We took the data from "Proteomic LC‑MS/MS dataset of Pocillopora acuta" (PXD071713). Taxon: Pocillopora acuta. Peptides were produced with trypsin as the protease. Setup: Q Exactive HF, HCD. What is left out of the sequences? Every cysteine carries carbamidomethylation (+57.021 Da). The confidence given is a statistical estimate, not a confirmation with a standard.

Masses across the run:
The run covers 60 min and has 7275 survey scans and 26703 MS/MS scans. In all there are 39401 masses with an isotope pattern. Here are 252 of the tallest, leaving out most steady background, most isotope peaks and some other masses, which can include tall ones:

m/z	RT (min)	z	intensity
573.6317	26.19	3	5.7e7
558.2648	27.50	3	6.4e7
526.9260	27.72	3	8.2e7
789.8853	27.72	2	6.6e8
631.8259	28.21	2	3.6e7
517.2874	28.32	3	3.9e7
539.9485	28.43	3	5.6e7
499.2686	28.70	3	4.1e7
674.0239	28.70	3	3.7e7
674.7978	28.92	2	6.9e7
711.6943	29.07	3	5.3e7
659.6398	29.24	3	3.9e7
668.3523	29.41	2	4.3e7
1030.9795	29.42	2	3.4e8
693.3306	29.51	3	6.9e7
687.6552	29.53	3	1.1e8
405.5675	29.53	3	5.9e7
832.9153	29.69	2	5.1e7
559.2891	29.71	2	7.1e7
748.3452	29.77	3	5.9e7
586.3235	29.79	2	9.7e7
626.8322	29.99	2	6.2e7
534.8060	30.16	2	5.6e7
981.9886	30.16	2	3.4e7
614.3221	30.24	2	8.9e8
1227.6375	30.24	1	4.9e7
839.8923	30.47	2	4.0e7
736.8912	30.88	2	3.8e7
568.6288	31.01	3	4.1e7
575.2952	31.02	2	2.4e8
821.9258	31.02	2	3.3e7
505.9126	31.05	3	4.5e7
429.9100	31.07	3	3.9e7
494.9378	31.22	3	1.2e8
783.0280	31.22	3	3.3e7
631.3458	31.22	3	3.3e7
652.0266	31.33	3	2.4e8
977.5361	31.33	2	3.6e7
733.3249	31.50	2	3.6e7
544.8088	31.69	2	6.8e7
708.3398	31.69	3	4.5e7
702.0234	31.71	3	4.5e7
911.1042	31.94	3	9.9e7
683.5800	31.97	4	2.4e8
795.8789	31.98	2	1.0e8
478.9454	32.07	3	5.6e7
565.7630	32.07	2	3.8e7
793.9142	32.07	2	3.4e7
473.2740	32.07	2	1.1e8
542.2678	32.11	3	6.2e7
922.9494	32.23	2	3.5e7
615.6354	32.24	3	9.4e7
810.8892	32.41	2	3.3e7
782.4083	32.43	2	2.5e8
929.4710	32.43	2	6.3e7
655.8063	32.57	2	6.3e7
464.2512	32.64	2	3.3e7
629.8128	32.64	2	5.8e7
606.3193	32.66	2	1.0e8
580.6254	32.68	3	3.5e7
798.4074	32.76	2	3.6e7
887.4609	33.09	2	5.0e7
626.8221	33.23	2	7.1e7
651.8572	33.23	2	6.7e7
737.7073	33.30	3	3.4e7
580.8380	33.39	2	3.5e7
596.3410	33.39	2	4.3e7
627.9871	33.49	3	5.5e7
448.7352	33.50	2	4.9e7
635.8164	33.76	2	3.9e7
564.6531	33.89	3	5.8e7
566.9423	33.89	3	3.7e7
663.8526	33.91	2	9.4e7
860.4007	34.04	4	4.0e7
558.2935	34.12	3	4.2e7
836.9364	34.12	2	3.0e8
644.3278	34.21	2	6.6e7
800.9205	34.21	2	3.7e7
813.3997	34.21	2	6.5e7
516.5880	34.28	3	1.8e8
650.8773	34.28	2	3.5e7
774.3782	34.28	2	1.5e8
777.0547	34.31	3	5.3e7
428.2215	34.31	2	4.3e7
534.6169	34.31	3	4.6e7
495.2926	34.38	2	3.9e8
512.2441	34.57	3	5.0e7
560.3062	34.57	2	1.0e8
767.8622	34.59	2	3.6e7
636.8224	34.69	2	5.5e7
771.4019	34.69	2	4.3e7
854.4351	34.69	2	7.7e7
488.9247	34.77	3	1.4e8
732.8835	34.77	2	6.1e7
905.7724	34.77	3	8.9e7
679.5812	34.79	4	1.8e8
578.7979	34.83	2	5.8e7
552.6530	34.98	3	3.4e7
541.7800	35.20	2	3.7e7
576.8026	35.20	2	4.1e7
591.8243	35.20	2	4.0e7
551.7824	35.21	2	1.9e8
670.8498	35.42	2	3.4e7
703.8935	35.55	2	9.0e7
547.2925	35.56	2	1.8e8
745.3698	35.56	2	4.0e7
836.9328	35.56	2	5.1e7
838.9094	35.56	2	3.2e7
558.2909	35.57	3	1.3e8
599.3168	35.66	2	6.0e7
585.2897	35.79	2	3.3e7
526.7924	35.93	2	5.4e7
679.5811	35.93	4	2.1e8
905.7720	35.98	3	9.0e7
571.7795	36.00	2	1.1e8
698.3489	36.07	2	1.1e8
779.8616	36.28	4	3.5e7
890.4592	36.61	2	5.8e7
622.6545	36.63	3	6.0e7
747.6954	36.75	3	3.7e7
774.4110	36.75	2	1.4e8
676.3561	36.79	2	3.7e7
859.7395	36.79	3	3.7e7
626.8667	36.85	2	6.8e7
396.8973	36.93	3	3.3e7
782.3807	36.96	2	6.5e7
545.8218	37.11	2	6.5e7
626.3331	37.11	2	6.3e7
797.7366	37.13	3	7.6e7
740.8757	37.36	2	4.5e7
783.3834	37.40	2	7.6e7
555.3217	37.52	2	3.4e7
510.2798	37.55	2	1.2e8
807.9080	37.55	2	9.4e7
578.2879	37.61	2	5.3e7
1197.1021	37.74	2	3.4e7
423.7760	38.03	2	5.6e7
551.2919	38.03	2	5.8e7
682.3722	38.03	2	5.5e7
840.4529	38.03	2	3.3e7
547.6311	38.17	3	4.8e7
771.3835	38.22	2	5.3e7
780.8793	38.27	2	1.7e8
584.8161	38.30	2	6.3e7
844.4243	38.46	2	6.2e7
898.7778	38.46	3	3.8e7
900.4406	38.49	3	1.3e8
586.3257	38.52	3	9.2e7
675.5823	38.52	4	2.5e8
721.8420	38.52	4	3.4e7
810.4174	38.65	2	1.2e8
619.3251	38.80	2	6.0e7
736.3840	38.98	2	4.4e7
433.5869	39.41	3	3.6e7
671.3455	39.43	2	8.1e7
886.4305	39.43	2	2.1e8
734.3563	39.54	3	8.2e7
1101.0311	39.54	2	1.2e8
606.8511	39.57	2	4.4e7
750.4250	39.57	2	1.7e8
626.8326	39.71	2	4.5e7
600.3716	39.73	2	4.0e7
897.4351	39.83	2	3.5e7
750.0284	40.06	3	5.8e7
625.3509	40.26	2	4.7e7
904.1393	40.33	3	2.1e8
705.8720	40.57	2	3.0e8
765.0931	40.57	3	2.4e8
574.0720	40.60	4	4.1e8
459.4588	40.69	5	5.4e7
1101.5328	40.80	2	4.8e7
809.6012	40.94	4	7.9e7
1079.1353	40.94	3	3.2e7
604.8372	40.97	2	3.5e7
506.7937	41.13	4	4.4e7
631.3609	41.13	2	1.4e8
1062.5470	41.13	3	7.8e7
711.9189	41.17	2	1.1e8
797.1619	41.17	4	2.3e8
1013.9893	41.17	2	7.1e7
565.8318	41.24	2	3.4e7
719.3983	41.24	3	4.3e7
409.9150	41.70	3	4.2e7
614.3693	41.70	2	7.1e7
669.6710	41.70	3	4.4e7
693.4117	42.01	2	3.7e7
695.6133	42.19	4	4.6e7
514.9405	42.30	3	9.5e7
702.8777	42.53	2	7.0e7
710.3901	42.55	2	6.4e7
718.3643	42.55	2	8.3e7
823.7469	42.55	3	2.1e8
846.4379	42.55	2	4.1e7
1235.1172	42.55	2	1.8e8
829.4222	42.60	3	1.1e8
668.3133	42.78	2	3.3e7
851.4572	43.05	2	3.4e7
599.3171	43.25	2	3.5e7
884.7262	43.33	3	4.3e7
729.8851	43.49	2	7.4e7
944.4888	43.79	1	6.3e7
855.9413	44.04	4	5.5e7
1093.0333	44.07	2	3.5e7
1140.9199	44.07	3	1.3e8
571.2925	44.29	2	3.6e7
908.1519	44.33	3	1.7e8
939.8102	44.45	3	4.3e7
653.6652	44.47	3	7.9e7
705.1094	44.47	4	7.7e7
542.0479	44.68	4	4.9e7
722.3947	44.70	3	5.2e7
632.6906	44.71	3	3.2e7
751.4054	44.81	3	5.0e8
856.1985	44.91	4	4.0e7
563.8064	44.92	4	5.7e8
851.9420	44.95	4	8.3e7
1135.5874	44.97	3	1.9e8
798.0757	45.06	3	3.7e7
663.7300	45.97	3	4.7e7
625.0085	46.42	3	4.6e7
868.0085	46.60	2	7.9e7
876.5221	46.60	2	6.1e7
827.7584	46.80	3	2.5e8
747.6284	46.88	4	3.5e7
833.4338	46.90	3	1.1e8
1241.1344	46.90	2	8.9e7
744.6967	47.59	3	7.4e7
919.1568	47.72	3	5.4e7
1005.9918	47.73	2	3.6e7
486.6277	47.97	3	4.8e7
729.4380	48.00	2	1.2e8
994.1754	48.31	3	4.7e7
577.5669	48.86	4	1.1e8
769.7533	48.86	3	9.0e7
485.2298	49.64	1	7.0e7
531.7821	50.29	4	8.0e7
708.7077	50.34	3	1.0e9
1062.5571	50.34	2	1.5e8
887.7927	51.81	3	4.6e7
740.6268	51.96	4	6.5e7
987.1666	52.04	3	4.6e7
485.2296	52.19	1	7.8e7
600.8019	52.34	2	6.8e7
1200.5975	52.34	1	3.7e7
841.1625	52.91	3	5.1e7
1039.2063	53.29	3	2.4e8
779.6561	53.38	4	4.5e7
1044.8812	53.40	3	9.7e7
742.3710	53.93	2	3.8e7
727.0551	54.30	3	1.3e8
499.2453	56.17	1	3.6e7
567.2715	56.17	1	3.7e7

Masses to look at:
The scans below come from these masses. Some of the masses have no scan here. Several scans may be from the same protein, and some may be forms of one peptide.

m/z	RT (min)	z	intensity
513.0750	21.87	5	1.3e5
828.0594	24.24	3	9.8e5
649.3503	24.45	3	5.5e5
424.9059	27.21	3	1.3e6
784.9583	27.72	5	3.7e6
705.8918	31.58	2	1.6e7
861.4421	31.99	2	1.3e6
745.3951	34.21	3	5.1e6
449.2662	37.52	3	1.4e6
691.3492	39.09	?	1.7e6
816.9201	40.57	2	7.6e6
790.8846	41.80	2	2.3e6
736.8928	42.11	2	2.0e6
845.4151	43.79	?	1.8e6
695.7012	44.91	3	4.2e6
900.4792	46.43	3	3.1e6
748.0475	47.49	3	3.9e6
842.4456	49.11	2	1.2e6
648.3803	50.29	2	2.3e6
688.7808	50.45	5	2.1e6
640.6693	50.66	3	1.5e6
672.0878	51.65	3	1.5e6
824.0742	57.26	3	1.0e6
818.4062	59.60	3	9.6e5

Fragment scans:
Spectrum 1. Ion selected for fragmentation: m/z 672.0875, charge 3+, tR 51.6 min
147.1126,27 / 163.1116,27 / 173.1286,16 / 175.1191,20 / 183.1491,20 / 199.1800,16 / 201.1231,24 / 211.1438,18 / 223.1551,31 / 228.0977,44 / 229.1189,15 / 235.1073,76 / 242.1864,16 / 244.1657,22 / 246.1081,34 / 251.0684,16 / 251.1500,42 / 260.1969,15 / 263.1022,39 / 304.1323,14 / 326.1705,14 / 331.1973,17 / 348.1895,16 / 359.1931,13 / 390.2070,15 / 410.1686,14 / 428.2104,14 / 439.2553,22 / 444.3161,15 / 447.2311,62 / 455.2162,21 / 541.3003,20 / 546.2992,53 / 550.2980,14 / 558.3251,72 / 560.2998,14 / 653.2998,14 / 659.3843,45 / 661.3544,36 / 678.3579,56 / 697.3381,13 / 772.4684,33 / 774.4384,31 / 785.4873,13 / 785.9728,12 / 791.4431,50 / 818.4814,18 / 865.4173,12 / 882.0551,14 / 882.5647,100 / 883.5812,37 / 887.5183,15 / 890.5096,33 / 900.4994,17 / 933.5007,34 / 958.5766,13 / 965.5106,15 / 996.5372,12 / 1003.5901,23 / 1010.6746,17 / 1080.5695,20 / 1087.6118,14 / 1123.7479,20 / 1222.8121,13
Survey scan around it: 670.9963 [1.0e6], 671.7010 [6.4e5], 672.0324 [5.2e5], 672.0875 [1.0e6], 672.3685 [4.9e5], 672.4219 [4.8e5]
ID: HLLDAQIVLKPLLDIALK via the M+1 peak, 99%
Fragment assignments: 147.11 y1, 260.20 y2, 444.32 y4, 882.56 y8, 1123.75 y10, 1222.81 y11, 882.06 y16(2+), 251.15 b2, 550.30 b5, 678.36 b6, 791.44 b7, 890.51 b8, 1003.59 b9, 242.19 y2-H2O, 223.16 a2, 428.21 LDAQ internal, 439.26 PLLD internal

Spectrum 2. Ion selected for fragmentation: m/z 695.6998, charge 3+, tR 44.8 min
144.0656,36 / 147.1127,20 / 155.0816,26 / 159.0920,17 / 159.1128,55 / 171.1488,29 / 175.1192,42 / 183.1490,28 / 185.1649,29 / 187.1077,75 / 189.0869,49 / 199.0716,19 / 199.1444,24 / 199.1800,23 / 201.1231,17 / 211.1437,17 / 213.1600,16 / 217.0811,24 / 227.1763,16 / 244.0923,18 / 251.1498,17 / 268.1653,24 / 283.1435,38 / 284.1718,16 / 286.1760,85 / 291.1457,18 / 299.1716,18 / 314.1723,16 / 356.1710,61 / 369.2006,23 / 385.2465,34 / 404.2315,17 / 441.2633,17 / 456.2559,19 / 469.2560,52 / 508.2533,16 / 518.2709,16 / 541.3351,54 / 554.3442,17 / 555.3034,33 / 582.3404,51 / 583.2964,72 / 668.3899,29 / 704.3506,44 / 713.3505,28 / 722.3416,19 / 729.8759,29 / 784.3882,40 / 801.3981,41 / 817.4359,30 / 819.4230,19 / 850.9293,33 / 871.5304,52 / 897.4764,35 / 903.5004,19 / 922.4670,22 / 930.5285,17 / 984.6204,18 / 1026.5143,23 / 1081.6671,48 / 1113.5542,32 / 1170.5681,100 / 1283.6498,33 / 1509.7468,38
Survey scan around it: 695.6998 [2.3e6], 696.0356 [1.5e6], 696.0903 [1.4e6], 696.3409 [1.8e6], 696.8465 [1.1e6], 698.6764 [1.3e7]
ID: SVVVVGGGFLGSELACALGHR, 99%
Fragment assignments: 175.12 y1, 369.20 y3, 713.35 y6, 784.39 y7, 897.48 y8, 1026.51 y9, 1113.55 y10, 1170.57 y11, 1283.65 y12, 801.40 y16(2+), 850.93 y17(2+), 187.11 b2, 286.18 b3, 385.25 b4, 541.34 b6, 268.17 b3-H2O, 159.11 a2, 314.17 ELA internal

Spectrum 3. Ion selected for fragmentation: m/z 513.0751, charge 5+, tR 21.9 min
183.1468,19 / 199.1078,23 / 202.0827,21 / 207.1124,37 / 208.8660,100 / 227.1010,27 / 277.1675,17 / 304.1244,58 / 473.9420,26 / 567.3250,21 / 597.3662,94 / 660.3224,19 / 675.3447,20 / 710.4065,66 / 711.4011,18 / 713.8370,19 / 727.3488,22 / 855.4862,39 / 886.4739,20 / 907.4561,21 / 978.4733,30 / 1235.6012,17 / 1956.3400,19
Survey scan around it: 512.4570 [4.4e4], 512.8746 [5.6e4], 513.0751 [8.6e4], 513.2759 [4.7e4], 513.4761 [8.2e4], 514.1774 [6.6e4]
ID: SNVKPSMYAYPEPLKPPKKEEK via the M+1 peak, 60%
Fragment assignments: 855.49 y7, 597.37 y10(2+), 710.41 y12(2+), 473.94 y12(3+), 202.08 b2, 978.47 b9, 727.35 b7-NH3

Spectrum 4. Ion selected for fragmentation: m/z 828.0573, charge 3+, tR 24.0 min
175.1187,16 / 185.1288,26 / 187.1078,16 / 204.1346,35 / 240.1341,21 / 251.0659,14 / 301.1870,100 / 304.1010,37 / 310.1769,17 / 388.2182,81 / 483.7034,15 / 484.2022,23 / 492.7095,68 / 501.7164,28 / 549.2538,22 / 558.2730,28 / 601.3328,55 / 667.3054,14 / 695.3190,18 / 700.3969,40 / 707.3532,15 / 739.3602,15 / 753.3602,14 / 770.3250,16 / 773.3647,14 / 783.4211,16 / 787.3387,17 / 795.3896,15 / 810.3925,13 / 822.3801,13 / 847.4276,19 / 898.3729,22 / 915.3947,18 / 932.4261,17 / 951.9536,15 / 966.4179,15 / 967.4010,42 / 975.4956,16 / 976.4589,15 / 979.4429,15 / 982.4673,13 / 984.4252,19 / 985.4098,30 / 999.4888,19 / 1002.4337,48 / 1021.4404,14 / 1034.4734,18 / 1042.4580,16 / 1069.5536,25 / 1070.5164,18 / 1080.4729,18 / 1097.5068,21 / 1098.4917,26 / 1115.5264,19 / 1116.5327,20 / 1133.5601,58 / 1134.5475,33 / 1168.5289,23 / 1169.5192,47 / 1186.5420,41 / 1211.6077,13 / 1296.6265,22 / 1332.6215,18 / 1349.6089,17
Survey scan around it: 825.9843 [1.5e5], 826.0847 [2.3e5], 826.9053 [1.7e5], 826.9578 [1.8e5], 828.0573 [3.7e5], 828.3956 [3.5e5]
ID: QGTFHSEQSIAYGTQM[Oxidation]VGGVSPGK, 99%
Fragment assignments: 204.13 y2, 301.19 y3, 388.22 y4, 601.33 y7, 700.40 y8, 847.43 y9, 975.50 y10, 1133.56 y12, 1296.63 y13, 787.34 b7, 915.39 b8, 1002.43 b9, 501.72 b9(2+), 1115.53 b10, 1186.54 b11, 1349.61 b12, 1168.53 b23(2+), 187.11 y2-NH3, 1116.53 y12-NH3, 558.27 y12-H2O(2+), 898.37 b8-NH3, 984.43 b9-H2O, 985.41 b9-NH3, 492.71 b9-H2O(2+), 1097.51 b10-H2O, 1098.49 b10-NH3, 549.25 b10-H2O(2+), 1169.52 b11-NH3, 932.43 b17-H2O(2+), 822.38 prec-NH3(3+), 185.13 IA internal

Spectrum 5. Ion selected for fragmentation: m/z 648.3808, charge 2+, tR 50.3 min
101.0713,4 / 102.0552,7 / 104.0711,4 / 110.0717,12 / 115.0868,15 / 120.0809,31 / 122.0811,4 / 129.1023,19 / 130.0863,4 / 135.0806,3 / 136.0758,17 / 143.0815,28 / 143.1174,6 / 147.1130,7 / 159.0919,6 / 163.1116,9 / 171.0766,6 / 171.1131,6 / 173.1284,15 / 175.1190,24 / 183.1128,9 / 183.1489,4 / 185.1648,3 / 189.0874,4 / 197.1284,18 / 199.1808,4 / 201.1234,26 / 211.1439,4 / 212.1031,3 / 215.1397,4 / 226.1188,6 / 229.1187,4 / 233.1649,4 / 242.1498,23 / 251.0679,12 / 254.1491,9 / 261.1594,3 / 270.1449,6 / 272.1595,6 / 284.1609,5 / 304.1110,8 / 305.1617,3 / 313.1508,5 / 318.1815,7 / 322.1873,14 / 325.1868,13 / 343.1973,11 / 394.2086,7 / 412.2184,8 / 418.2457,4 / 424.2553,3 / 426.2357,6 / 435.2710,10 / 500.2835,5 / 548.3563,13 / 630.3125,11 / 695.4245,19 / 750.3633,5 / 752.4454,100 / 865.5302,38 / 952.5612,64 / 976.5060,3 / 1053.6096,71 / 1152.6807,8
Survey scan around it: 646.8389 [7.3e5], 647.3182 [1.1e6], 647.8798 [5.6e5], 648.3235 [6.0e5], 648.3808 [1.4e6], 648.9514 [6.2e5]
ID: AAVTSLGFLLFR via the M+1 peak, 99%
Fragment assignments: 175.12 y1, 322.19 y2, 435.27 y3, 548.36 y4, 695.42 y5, 752.45 y6, 865.53 y7, 952.56 y8, 1053.61 y9, 1152.68 y10, 143.08 b2, 242.15 b3, 343.20 b4, 305.16 y2-NH3, 418.25 y3-NH3, 325.19 b4-H2O, 412.22 b5-H2O, 115.09 a2, 143.12 AV-CO internal, 171.08 TS-H2O internal, 171.11 AV internal, 173.13 VT-CO internal, 183.11 VT-H2O internal, 189.09 TS internal, 201.12 VT internal, 233.16 FL-CO internal, 254.15 AVT-H2O internal, 261.16 FL internal, 272.16 AVT internal, 318.18 LGF internal, 120.08 immonium F

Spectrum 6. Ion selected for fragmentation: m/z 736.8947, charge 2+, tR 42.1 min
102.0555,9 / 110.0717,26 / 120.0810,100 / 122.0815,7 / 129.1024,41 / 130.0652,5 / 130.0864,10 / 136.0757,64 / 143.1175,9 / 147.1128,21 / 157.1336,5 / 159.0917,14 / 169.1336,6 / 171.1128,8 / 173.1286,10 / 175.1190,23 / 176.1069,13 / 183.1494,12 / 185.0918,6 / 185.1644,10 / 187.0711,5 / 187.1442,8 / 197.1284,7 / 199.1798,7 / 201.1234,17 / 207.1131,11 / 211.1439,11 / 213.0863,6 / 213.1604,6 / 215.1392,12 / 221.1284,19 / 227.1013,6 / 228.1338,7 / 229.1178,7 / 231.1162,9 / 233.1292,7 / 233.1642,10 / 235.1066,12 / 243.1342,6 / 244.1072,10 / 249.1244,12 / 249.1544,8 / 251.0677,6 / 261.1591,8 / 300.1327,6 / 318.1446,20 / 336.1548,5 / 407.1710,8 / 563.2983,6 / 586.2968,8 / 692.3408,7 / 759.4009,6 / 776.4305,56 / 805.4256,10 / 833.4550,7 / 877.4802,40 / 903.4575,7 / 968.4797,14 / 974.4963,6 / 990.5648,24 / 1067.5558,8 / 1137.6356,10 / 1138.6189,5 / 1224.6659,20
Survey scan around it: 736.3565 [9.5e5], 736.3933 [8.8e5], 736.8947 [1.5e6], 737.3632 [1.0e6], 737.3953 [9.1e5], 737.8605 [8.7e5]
ID: FTSFLTPEVIYR, 99%
Fragment assignments: 175.12 y1, 776.43 y6, 877.48 y7, 990.56 y8, 1137.64 y9, 1224.67 y10, 249.12 b2, 336.15 b3, 759.40 y6-NH3, 231.12 b2-H2O, 318.14 b3-H2O, 221.13 a2, 185.16 VI-CO internal, 187.14 LT-CO internal, 197.13 LT-H2O internal, 201.12 EV-CO internal, 207.11 SF-CO internal, 213.16 VI internal, 215.14 LT internal, 227.10 PE internal, 229.12 EV internal, 233.16 FL-CO internal, 235.11 SF internal, 261.16 FL internal, 102.06 immonium E, 120.08 immonium F, 136.08 immonium Y

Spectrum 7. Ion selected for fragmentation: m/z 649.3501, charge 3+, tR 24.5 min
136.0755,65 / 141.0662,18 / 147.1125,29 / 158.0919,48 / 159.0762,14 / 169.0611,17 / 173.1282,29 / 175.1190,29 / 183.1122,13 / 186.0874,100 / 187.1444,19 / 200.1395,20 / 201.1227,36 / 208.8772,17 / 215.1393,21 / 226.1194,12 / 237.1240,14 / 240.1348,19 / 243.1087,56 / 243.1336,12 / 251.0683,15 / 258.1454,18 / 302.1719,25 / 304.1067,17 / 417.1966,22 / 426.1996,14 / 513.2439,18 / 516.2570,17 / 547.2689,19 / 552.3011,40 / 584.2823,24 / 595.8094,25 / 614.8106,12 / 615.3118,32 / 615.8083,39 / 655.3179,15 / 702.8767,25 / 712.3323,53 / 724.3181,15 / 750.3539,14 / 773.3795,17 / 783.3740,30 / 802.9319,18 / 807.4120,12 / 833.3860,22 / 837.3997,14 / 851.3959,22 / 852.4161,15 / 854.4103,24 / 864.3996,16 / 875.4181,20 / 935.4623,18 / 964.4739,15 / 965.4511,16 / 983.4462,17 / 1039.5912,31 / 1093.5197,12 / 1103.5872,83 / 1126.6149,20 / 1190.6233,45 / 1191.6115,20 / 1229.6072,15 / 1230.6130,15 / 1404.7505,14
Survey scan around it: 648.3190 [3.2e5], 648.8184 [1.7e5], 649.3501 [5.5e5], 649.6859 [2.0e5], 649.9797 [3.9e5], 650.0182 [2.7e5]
ID: NAGVTVTLSPAQM[Oxidation]GNTLKK, 90%
Fragment assignments: 147.11 y1, 1103.59 y10, 552.30 y10(2+), 1190.62 y11, 595.81 y11(2+), 1404.75 y13, 702.88 y13(2+), 802.93 y15(2+), 186.09 b2, 243.11 b3, 1039.59 y10-CH4SO, 1126.61 y11-CH4SO, 169.06 b2-NH3, 426.20 b5-NH3, 158.09 a2, 240.13 GVT-H2O internal, 258.15 GVT internal, 302.17 TVT internal
Another precursor seems to contribute: IPATGM[Oxidation]YTIEAAGAAGGHDK (3+), giving 513.24 y5, 584.28 y6, 655.32 y7, 712.33 y8, 750.35 b7, 783.37 y9, 851.40 b8, 854.41 y10, 964.47 b9, 1093.52 b10

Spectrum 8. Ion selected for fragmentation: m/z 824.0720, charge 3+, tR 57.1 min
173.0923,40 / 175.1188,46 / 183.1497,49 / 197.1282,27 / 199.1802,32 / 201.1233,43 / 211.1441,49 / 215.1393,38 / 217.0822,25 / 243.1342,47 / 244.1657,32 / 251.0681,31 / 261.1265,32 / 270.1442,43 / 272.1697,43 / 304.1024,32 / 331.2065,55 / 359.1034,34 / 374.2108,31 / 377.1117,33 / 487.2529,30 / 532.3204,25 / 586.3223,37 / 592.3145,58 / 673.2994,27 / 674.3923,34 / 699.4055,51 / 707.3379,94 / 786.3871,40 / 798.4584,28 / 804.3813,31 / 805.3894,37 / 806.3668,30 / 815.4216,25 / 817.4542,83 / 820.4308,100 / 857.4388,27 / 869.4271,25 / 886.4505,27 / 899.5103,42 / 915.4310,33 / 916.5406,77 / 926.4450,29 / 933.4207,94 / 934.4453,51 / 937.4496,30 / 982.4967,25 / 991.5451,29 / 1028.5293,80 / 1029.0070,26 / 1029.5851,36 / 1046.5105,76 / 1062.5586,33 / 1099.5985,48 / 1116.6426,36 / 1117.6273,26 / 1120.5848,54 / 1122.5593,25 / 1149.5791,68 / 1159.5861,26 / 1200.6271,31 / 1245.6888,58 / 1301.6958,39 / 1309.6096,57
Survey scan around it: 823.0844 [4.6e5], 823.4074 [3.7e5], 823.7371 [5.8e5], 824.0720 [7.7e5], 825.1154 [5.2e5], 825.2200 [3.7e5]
ID: M[Oxidation]LLSDDLELICSELLDTCLAK via the M+2 peak, 99%
Fragment assignments: 592.31 y5, 707.34 y6, 820.43 y7, 1062.56 y9, 1149.58 y10, 1309.61 y11, 261.13 b2, 374.21 b3, 804.38 b7, 933.42 b8, 1046.51 b9, 1159.59 b10, 201.12 y2-NH3, 197.13 b2-CH4SO, 869.43 b8-CH4SO, 359.10 CSE-H2O internal, 377.11 CSE internal, 805.39 b7+i

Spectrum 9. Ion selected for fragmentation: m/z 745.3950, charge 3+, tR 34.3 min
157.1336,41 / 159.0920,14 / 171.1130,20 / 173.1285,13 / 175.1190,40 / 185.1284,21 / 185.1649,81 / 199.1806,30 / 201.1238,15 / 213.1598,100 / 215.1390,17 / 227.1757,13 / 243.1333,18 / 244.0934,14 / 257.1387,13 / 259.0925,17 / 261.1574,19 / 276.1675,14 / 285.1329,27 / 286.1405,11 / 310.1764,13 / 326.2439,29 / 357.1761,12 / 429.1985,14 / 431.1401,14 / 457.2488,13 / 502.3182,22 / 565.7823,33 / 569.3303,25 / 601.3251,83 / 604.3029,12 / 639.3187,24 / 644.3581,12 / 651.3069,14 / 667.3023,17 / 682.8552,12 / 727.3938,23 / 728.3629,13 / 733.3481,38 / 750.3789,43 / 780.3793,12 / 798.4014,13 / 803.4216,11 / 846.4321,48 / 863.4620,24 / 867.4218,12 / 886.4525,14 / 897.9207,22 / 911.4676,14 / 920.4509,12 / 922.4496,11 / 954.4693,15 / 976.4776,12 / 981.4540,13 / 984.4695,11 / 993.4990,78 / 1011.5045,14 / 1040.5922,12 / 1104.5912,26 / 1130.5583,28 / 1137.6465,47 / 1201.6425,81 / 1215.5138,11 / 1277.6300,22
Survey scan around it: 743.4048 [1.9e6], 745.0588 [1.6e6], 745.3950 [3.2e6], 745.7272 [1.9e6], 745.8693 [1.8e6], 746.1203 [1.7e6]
ID: VLIIGDEEYPPYM[Oxidation]RPPLSK via the M+1 peak, 80%
Fragment assignments: 1104.59 y9, 1201.64 y10, 601.33 y10(2+), 682.86 y11(2+), 897.92 y15(2+), 954.47 y16(2+), 213.16 b2, 326.24 b3, 1040.59 y9-CH4SO, 1137.65 y10-CH4SO, 185.16 a2, 286.14 IGD internal, 431.14 GDEE internal

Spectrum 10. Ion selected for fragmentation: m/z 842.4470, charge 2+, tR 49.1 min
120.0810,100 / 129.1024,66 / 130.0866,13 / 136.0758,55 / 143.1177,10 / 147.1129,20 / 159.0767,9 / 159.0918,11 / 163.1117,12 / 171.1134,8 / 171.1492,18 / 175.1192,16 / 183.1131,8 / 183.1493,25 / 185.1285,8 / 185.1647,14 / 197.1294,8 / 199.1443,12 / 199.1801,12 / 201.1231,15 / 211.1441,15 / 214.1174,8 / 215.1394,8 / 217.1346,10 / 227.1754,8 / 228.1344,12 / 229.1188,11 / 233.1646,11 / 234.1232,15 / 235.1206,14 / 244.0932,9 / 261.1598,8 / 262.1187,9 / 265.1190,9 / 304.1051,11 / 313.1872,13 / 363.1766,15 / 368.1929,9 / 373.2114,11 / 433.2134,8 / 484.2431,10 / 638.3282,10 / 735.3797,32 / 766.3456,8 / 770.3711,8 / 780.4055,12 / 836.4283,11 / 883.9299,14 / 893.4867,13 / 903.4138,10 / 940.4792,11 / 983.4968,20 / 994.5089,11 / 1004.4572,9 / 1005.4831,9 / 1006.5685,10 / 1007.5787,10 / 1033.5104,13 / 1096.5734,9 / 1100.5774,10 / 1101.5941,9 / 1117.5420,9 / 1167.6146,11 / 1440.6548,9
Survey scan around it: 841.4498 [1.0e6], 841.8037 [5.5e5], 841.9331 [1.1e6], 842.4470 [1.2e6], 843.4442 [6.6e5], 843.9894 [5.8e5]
ID: unknown

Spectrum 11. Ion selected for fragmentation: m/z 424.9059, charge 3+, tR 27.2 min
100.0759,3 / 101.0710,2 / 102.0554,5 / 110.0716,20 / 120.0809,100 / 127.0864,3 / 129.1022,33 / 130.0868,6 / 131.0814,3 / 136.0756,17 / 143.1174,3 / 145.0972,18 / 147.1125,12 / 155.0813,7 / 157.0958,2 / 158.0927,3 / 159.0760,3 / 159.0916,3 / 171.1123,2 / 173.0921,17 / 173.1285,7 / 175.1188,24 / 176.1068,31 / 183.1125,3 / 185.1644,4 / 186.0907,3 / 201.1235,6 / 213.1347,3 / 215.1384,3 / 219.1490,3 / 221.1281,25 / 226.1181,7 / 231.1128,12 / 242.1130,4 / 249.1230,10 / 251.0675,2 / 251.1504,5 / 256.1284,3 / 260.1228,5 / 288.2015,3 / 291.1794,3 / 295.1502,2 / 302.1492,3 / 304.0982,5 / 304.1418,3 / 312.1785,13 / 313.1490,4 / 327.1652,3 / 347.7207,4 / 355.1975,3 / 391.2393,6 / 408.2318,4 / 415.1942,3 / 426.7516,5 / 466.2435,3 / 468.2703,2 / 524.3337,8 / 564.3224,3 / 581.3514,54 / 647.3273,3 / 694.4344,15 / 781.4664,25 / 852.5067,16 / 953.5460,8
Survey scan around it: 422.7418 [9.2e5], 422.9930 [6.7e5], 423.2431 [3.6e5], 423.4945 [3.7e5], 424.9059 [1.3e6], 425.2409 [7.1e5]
ID: FTATASLGVIHR, 99%
Fragment assignments: 175.12 y1, 312.18 y2, 213.13 y3(2+), 524.33 y4, 581.35 y5, 291.18 y5(2+), 694.43 y6, 347.72 y6(2+), 781.47 y7, 391.24 y7(2+), 852.51 y8, 426.75 y8(2+), 953.55 y9, 249.12 b2, 158.09 y1-NH3, 295.15 y2-NH3, 408.23 y3-NH3, 564.32 y5-NH3, 468.27 y9-H2O(2+), 231.11 b2-H2O, 302.15 b3-H2O, 221.13 a2, 129.10 GV-CO internal, 131.08 AS-CO internal, 143.12 LG-CO internal, 145.10 TA-CO internal, 155.08 TA-H2O internal, 157.10 GV internal, 159.08 AS internal, 171.11 LG internal, 173.09 TA internal, 173.13 SL-CO internal, 183.11 SL-H2O internal, 201.12 SL internal, 242.11 TAS-H2O internal, 251.15 IH internal, 260.12 TAS internal, 110.07 immonium H, 120.08 immonium F

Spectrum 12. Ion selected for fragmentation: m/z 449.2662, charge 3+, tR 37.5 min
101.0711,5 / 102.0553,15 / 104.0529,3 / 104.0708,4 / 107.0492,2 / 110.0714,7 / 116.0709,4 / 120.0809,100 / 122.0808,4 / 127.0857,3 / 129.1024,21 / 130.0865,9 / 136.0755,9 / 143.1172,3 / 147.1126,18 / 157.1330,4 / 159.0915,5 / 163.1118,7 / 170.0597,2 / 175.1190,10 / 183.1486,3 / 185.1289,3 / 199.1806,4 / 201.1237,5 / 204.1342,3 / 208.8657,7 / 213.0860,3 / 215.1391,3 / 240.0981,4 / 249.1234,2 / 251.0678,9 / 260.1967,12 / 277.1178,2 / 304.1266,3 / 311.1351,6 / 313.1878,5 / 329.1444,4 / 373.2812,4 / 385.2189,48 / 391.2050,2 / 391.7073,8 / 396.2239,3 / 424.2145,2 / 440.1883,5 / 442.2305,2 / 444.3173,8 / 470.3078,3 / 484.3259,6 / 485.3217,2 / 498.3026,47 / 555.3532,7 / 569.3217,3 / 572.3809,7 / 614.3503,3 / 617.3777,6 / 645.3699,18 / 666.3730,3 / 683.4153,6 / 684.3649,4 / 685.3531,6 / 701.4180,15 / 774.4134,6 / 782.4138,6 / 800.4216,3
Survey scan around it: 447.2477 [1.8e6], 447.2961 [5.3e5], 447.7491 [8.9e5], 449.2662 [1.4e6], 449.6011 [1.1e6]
ID: RLDIFEQAILK, 99%
Fragment assignments: 147.11 y1, 260.20 y2, 373.28 y3, 444.32 y4, 572.38 y5, 701.42 y6, 385.22 b3, 498.30 b4, 645.37 b5, 774.41 b6, 129.10 y1-H2O, 130.09 y1-NH3, 555.35 y5-NH3, 127.09 b2-NH3(2+), 470.31 a4, 617.38 a5, 157.13 AI-CO internal, 185.13 AI internal, 249.12 FE-CO internal, 277.12 FE internal, 311.14 EQA-H2O internal, 313.19 QAI internal, 329.14 EQA internal, 442.23 EQAI internal, 101.07 immonium Q, 102.06 immonium E, 120.08 immonium F

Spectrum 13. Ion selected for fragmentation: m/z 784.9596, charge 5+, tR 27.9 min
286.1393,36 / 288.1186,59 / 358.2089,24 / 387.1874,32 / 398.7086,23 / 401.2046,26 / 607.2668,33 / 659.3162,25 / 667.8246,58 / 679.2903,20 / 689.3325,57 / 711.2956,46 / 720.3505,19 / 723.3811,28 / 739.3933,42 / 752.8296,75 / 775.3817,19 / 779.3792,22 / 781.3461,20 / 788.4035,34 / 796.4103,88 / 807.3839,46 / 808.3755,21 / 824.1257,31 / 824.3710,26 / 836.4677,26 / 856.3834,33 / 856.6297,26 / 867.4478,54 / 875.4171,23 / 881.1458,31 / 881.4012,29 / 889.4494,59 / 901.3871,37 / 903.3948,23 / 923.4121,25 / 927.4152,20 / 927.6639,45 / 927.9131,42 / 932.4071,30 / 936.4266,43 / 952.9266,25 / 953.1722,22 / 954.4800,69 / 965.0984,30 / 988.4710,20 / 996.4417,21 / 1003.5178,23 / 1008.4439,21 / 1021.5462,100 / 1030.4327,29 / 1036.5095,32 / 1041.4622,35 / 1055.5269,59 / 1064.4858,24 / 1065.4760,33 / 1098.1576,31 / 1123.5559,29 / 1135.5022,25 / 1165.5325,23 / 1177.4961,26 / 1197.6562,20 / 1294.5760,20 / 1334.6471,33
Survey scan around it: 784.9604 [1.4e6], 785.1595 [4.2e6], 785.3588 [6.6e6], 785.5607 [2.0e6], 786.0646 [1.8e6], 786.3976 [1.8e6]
ID: ITGEVEGLTEGEHGFHVHQFGDGTNGCTSAGPHFNPK, 90%
Fragment assignments: 358.21 y3, 739.39 y6, 796.41 y7, 398.71 y7(2+), 867.45 y8, 954.48 y9, 1055.53 y10, 932.41 y18(2+), 996.44 y19(2+), 1041.46 y29(3+), 1098.16 y31(3+), 401.20 b4, 779.38 y7-NH3, 286.14 GEV internal, 288.12 TGE internal, 387.19 TGEV internal
Another precursor seems to contribute: GTGLHSAVLGQPNSFTVNASNAGR (3+), giving 689.33 y7, 723.38 b8, 788.40 y8, 836.47 b9, 889.45 y9, 1021.55 b11, 1123.56 y11, 1334.65 y13

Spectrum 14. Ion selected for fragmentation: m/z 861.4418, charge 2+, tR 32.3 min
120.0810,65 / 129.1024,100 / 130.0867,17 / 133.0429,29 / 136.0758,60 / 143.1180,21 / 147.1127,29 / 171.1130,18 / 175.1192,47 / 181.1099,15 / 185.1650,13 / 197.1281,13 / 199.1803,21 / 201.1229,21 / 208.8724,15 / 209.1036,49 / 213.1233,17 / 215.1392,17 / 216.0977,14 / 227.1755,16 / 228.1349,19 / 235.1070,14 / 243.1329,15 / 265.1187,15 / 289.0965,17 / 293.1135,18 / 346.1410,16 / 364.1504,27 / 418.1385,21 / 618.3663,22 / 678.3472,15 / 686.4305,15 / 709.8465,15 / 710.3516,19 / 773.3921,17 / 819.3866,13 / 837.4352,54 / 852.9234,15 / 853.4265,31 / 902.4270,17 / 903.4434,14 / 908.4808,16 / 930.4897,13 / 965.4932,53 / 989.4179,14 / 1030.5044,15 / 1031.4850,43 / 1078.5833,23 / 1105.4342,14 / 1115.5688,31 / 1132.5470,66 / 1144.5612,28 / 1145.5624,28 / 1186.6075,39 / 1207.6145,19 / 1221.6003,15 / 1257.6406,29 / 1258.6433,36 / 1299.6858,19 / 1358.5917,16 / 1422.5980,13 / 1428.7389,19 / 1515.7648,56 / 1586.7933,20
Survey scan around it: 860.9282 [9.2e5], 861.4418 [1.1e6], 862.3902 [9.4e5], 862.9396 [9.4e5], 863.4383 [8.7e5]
ID: ILCQELGAPESYTLK, 99%
Fragment assignments: 147.11 y1, 837.44 y7, 908.48 y8, 965.49 y9, 1078.58 y10, 1207.61 y11, 227.18 b2, 129.10 y1-H2O, 130.09 y1-NH3, 199.18 a2, 852.92 prec-NH3(2+), 133.04 immonium C(cam), 136.08 immonium Y

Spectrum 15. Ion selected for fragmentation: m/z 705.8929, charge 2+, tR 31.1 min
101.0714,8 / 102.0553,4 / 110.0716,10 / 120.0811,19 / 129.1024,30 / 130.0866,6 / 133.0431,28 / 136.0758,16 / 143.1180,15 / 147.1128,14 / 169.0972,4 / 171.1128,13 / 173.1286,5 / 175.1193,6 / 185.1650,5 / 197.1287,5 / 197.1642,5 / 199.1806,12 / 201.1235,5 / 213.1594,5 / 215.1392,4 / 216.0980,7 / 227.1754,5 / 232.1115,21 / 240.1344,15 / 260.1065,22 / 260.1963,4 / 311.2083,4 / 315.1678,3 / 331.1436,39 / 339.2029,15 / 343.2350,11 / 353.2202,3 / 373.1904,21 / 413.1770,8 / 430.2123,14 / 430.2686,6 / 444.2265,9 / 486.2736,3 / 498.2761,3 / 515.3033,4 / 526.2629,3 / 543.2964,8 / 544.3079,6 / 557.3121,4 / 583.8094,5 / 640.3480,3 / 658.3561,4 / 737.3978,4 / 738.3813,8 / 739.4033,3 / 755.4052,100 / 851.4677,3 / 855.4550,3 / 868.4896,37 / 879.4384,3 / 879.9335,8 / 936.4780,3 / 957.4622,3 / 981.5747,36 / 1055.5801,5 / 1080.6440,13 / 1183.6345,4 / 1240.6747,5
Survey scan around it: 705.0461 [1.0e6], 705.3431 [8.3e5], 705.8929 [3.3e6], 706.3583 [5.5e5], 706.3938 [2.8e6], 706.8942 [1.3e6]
ID: AVCVLLPNNSPVK, 99%
Fragment assignments: 147.11 y1, 343.24 y3, 430.27 y4, 544.31 y5, 658.36 y6, 755.41 y7, 868.49 y8, 981.57 y9, 1080.64 y10, 1240.67 y11, 171.11 b2, 331.14 b3, 430.21 b4, 543.30 b5, 129.10 y1-H2O, 130.09 y1-NH3, 640.35 y6-H2O, 737.40 y7-H2O, 738.38 y7-NH3, 851.47 y8-NH3, 143.12 a2, 515.30 a5, 185.17 VL-CO internal, 197.13 PV internal, 199.18 LL-CO internal, 213.16 VL internal, 227.18 LL internal, 232.11 VC-CO internal, 260.11 VC internal, 373.19 CVL internal, 413.18 PNNS internal, 486.27 CVLL internal, 133.04 immonium C(cam)

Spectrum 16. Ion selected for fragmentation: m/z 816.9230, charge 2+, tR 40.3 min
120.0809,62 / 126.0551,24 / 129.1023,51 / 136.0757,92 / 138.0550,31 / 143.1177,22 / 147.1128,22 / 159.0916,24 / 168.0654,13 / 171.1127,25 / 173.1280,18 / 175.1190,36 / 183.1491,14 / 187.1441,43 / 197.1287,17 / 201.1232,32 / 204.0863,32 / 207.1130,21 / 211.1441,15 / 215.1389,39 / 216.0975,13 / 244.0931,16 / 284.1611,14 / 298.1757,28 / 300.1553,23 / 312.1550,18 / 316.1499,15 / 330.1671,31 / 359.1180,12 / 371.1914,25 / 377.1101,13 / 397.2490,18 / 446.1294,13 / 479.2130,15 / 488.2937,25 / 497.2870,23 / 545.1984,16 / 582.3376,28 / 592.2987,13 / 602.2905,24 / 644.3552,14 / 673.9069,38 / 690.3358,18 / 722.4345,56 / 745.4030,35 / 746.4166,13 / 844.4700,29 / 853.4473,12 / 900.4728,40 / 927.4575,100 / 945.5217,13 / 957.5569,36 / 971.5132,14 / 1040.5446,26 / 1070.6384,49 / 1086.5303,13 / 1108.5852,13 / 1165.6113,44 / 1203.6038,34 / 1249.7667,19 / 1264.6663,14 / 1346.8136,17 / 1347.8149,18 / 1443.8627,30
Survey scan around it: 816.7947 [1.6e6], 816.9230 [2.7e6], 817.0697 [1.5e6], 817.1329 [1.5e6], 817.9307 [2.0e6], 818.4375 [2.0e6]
ID: DNM[Oxidation]SVILVTFPGAPR, 98%
Fragment assignments: 175.12 y1, 497.29 y5, 644.36 y6, 745.40 y7, 844.47 y8, 957.56 y9, 1070.64 y10, 377.11 b3, 545.20 b5-H2O, 120.08 immonium F
Another precursor seems to contribute: ITDVYIPLDYYTR (2+), giving 215.14 b2, 330.17 b3, 592.30 b5, 927.46 y7, 1040.54 y8, 1203.60 y9

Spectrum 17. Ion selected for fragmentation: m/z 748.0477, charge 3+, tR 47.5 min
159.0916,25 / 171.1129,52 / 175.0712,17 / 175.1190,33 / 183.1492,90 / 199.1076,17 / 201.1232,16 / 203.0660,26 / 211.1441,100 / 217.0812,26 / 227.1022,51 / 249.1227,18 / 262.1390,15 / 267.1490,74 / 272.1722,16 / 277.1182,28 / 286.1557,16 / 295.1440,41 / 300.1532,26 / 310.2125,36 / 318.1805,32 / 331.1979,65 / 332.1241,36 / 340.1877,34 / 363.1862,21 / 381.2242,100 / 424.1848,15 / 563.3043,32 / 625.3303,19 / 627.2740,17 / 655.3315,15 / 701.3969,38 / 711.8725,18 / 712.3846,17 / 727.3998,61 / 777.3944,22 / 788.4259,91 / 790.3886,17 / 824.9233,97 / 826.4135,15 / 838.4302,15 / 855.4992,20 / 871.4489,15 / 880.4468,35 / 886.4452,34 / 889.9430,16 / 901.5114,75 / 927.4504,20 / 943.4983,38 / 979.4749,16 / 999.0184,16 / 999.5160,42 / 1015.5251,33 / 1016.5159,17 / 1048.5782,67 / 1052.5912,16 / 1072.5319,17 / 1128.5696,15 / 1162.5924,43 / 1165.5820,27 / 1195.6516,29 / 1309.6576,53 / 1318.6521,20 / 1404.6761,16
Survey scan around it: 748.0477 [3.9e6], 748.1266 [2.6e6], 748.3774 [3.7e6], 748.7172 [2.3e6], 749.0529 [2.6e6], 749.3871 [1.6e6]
ID: GIFFEPEIFFCKPGELPSK, 99%
Fragment assignments: 331.20 y3, 727.40 y7, 855.50 y8, 1015.53 y9, 1162.59 y10, 1309.66 y11, 655.33 y11(2+), 711.87 y12(2+), 824.92 y14(2+), 171.11 b2, 318.18 b3, 880.45 y15-H2O(2+), 300.15 GEL internal, 340.19 PEI internal, 424.18 FFE internal
Another precursor seems to contribute: DSFPLVWEQPLKGNTFELHWSITDK (4+), giving 203.07 b2, 262.14 y2, 363.19 y3, 563.30 y5, 886.45 y7, 1128.57 y9

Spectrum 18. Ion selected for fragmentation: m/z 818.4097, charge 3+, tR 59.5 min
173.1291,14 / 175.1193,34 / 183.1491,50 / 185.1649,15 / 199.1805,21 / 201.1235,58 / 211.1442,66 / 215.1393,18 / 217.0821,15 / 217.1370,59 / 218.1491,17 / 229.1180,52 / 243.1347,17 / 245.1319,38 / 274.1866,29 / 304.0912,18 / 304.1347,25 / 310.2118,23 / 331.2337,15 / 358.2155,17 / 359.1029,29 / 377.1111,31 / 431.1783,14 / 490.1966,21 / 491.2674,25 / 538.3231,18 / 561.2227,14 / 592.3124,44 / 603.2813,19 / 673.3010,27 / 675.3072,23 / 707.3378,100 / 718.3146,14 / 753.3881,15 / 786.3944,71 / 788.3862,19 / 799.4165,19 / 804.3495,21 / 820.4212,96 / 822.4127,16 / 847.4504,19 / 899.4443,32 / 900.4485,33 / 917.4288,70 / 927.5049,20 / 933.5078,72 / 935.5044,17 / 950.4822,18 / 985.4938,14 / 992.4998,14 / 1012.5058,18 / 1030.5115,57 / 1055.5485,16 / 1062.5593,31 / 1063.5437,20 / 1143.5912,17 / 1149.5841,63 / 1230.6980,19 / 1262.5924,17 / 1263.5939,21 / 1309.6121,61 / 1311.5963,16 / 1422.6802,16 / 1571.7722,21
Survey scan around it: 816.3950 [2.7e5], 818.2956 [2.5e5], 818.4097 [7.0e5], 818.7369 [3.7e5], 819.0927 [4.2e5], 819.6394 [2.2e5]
ID: MLLSDDLELICSELLDTCLAK via the M+1 peak, 99%
Fragment assignments: 218.15 y2, 331.23 y3, 491.27 y4, 592.31 y5, 707.34 y6, 820.42 y7, 933.51 y8, 1062.56 y9, 1149.58 y10, 1309.61 y11, 245.13 b2, 358.22 b3, 675.31 b6, 788.39 b7, 917.43 b8, 1030.51 b9, 1143.59 b10, 201.12 y2-NH3, 1012.51 b9-H2O, 217.14 a2, 215.14 LE-CO internal, 217.08 SE internal, 229.12 DL internal, 243.13 LE internal, 359.10 CSE-H2O internal, 377.11 CSE internal, 431.18 LSDD internal, 490.20 ICSE internal

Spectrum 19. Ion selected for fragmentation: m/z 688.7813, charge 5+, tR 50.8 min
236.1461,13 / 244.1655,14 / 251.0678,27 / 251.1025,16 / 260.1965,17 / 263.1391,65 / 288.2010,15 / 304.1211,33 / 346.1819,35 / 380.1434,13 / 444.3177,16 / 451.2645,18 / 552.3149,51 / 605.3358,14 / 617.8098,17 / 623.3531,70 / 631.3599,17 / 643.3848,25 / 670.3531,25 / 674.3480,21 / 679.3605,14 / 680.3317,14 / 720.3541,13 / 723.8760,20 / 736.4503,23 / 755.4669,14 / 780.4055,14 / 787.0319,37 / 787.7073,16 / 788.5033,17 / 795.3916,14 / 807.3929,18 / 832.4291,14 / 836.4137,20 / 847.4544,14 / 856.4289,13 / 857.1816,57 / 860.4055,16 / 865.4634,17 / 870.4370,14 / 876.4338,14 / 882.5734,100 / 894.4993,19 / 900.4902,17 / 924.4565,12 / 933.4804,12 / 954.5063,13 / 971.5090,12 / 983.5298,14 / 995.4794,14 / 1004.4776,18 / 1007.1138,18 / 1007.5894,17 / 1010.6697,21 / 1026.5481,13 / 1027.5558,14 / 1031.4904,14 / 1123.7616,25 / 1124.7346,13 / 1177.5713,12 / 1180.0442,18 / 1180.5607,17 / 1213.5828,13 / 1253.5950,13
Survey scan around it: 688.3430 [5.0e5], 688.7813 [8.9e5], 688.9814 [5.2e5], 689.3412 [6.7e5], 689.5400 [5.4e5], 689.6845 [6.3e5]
ID: VYVESYEPDESKHLLDAQIVLKPLLDIALK via the M+1 peak, 90%
Fragment assignments: 260.20 y2, 444.32 y4, 882.57 y8, 1010.67 y9, 1123.76 y10, 1007.11 y18(2+), 857.18 y23(3+), 1026.55 y27(3+), 263.14 b2, 380.14 ESY internal

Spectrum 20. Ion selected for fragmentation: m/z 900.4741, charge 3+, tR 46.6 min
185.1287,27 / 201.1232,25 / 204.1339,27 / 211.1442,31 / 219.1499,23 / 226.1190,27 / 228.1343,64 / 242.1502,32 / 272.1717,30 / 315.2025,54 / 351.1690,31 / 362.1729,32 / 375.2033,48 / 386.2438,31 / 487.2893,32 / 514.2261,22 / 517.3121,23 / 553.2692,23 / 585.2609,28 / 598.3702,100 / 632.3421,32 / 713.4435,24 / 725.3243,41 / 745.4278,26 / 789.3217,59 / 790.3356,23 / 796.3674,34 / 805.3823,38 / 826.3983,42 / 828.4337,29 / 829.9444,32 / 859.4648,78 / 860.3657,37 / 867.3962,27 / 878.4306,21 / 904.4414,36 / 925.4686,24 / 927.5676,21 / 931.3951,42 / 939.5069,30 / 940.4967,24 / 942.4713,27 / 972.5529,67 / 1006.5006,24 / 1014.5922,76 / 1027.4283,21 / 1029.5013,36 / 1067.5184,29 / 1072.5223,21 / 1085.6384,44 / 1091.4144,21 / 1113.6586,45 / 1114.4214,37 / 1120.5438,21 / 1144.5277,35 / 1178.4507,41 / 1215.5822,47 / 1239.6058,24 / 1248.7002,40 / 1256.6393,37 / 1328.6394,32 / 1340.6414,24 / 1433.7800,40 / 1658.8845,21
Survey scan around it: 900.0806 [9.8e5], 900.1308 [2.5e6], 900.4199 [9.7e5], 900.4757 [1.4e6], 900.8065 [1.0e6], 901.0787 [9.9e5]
ID: AVAYGDLDVYYSGPIVSDVIITAPAK via the M+2 peak, 90%
Fragment assignments: 315.20 y3, 386.24 y4, 487.29 y5, 713.44 y7, 927.57 y9, 1014.59 y10, 1113.66 y11, 242.15 b3, 805.38 b8, 904.44 b9, 1067.52 b10, 201.12 y2-NH3
Another precursor seems to contribute: GNQATVLLENPQGQYLLNLDQLTR (3+), giving 517.31 y4, 632.34 y5, 745.43 y6, 859.46 y7, 972.55 y8, 1085.64 y9, 1248.70 y10, 1433.78 y12

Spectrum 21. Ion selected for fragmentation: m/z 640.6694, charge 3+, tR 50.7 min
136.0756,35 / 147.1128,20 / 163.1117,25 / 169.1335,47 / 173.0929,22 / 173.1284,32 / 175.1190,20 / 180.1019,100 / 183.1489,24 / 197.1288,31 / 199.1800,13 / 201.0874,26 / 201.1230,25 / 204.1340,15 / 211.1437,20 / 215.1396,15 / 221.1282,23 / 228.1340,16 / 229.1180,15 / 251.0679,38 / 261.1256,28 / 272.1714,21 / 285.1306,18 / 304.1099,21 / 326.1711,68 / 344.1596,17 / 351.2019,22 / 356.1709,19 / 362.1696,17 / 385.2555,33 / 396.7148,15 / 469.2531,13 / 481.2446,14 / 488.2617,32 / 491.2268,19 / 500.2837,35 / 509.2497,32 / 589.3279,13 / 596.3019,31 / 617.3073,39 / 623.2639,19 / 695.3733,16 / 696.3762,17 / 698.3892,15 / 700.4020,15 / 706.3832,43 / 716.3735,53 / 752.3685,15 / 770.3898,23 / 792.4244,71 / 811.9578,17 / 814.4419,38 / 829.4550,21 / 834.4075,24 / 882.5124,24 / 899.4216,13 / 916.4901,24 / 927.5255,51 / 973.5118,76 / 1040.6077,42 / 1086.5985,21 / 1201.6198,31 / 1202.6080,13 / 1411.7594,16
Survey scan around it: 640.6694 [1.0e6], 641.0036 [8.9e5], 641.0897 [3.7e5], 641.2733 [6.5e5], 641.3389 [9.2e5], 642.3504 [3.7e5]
ID: LM[Oxidation]TFPLDIGSIVEHFGK, 99%
Fragment assignments: 147.11 y1, 204.13 y2, 351.20 y3, 488.26 y4, 617.31 y5, 716.37 y6, 829.46 y7, 916.49 y8, 973.51 y9, 1086.60 y10, 1201.62 y11, 1411.76 y13, 706.38 y13(2+), 261.13 b2, 362.17 b3, 509.25 b4, 834.41 b7, 197.13 b2-CH4SO, 344.16 b3-H2O, 491.23 b4-H2O, 481.24 a4, 326.17 PLD internal

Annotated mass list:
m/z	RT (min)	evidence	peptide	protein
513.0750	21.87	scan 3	SNVKPSMYAYPEPLKPPKKEEK via the M+1 peak (uncertain)	26S proteasome non-ATPase regulatory subunit 1 (A0AAU9XML0), if the peptide is right
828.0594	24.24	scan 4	QGTFHSEQSIAYGTQM[Oxidation]VGGVSPGK	Succinate--CoA ligase [ADP/GDP-forming] subunit alpha, mitochondrial (A0AAU9WRS0)
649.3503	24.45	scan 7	NAGVTVTLSPAQM[Oxidation]GNTLKK	Succinate--CoA ligase [ADP/GDP-forming] subunit alpha, mitochondrial (A0AAU9WRS0)
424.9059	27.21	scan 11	FTATASLGVIHR	26S proteasome non-ATPase regulatory subunit 1 (A0AAU9XML0)
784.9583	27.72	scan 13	ITGEVEGLTEGEHGFHVHQFGDGTNGCTSAGPHFNPK	Superoxide dismutase [Cu-Zn] (A0A3M6UXU8)
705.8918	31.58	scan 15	AVCVLLPNNSPVK	Superoxide dismutase [Cu-Zn] (A0A3M6UXU8)
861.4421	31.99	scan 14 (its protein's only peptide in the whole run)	ILCQELGAPESYTLK	phosphoglucomutase (alpha-D-glucose-1,6-bisphosphate-dependent) (A0A3M6U776) (rests on one peptide)
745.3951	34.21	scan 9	VLIIGDEEYPPYM[Oxidation]RPPLSK via the M+1 peak (uncertain)	Apoptosis-inducing factor 1, mitochondrial (A0AAU9W535), if the peptide is right
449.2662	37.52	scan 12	RLDIFEQAILK	26S proteasome non-ATPase regulatory subunit 1 (A0AAU9XML0)
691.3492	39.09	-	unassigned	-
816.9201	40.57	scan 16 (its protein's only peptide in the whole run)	DNM[Oxidation]SVILVTFPGAPR	PPM-type phosphatase domain-containing protein (A0A3M6U925) (rests on one peptide)
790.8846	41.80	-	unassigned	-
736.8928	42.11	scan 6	FTSFLTPEVIYR	Prolyl endopeptidase (A0A3M6T7J0)
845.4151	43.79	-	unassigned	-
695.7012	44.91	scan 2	SVVVVGGGFLGSELACALGHR	Apoptosis-inducing factor 1, mitochondrial (A0AAU9W535)
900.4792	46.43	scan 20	AVAYGDLDVYYSGPIVSDVIITAPAK via the M+2 peak	Sialate O-acetylesterase domain-containing protein (A0A3M6TS62)
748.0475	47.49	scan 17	GIFFEPEIFFCKPGELPSK	Apoptosis-inducing factor 1, mitochondrial (A0AAU9W535)
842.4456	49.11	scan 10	unassigned	-
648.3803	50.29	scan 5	AAVTSLGFLLFR via the M+1 peak	26S proteasome non-ATPase regulatory subunit 1 (A0AAU9XML0)
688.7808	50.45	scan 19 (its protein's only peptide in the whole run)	VYVESYEPDESKHLLDAQIVLKPLLDIALK via the M+1 peak	phosphoglucomutase (alpha-D-glucose-1,6-bisphosphate-dependent) (A0A3M6U776) (rests on one peptide)
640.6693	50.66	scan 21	LM[Oxidation]TFPLDIGSIVEHFGK	Prolyl endopeptidase (A0A3M6T7J0)
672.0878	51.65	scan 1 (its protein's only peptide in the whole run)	HLLDAQIVLKPLLDIALK via the M+1 peak	phosphoglucomutase (alpha-D-glucose-1,6-bisphosphate-dependent) (A0A3M6U776) (rests on one peptide)
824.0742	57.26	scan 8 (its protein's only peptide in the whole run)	M[Oxidation]LLSDDLELICSELLDTCLAK via the M+2 peak	PPM-type phosphatase domain-containing protein (A0A3M6U925) (rests on one peptide)
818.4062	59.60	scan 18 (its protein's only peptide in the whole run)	MLLSDDLELICSELLDTCLAK via the M+1 peak	PPM-type phosphatase domain-containing protein (A0A3M6U925) (rests on one peptide)

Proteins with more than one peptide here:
- Scans 1, 14 and 19: 3 peptides of phosphoglucomutase (alpha-D-glucose-1,6-bisphosphate-dependent) (pdam_00017446, A0A3M6U776, Pocillopora damicornis). These scans cover residues 236-250 and 520-549 of its 566 residues.
- Scans 2 and 17: 2 peptides of Apoptosis-inducing factor 1, mitochondrial (PMEA_00033542, A0AAU9W535, Pocillopora meandrina). These scans cover residues 237-255 and 337-357 of its 647 residues. Scan 9 may belong here too.
- Scans 4 and 7: 2 peptides of Succinate--CoA ligase [ADP/GDP-forming] subunit alpha, mitochondrial (PMEA_00009878, A0AAU9WRS0, Pocillopora meandrina). These scans cover residues 47-70 and 300-318 of its 346 residues.
- Scans 5, 11 and 12: 3 peptides of 26S proteasome non-ATPase regulatory subunit 1 (PMEA_00024753, A0AAU9XML0, Pocillopora meandrina). These scans cover residues 153-163, 413-424 and 628-639 of its 996 residues. Scan 3 may belong here too.
- Scans 6 and 21: 2 peptides of Prolyl endopeptidase (pdam_00025183, A0A3M6T7J0, Pocillopora damicornis). These scans cover residues 301-317 and 327-338 of its 601 residues.
- Scans 8, 16 and 18: 2 peptides of PPM-type phosphatase domain-containing protein (pdam_00002854, A0A3M6U925, Pocillopora damicornis). These scans cover residues 262-282 and 286-300 of its 431 residues.
- Scans 13 and 15: 2 peptides of Superoxide dismutase [Cu-Zn] (pdam_00010743, A0A3M6UXU8, Pocillopora damicornis). These scans cover residues 6-18 and 32-68 of its 321 residues.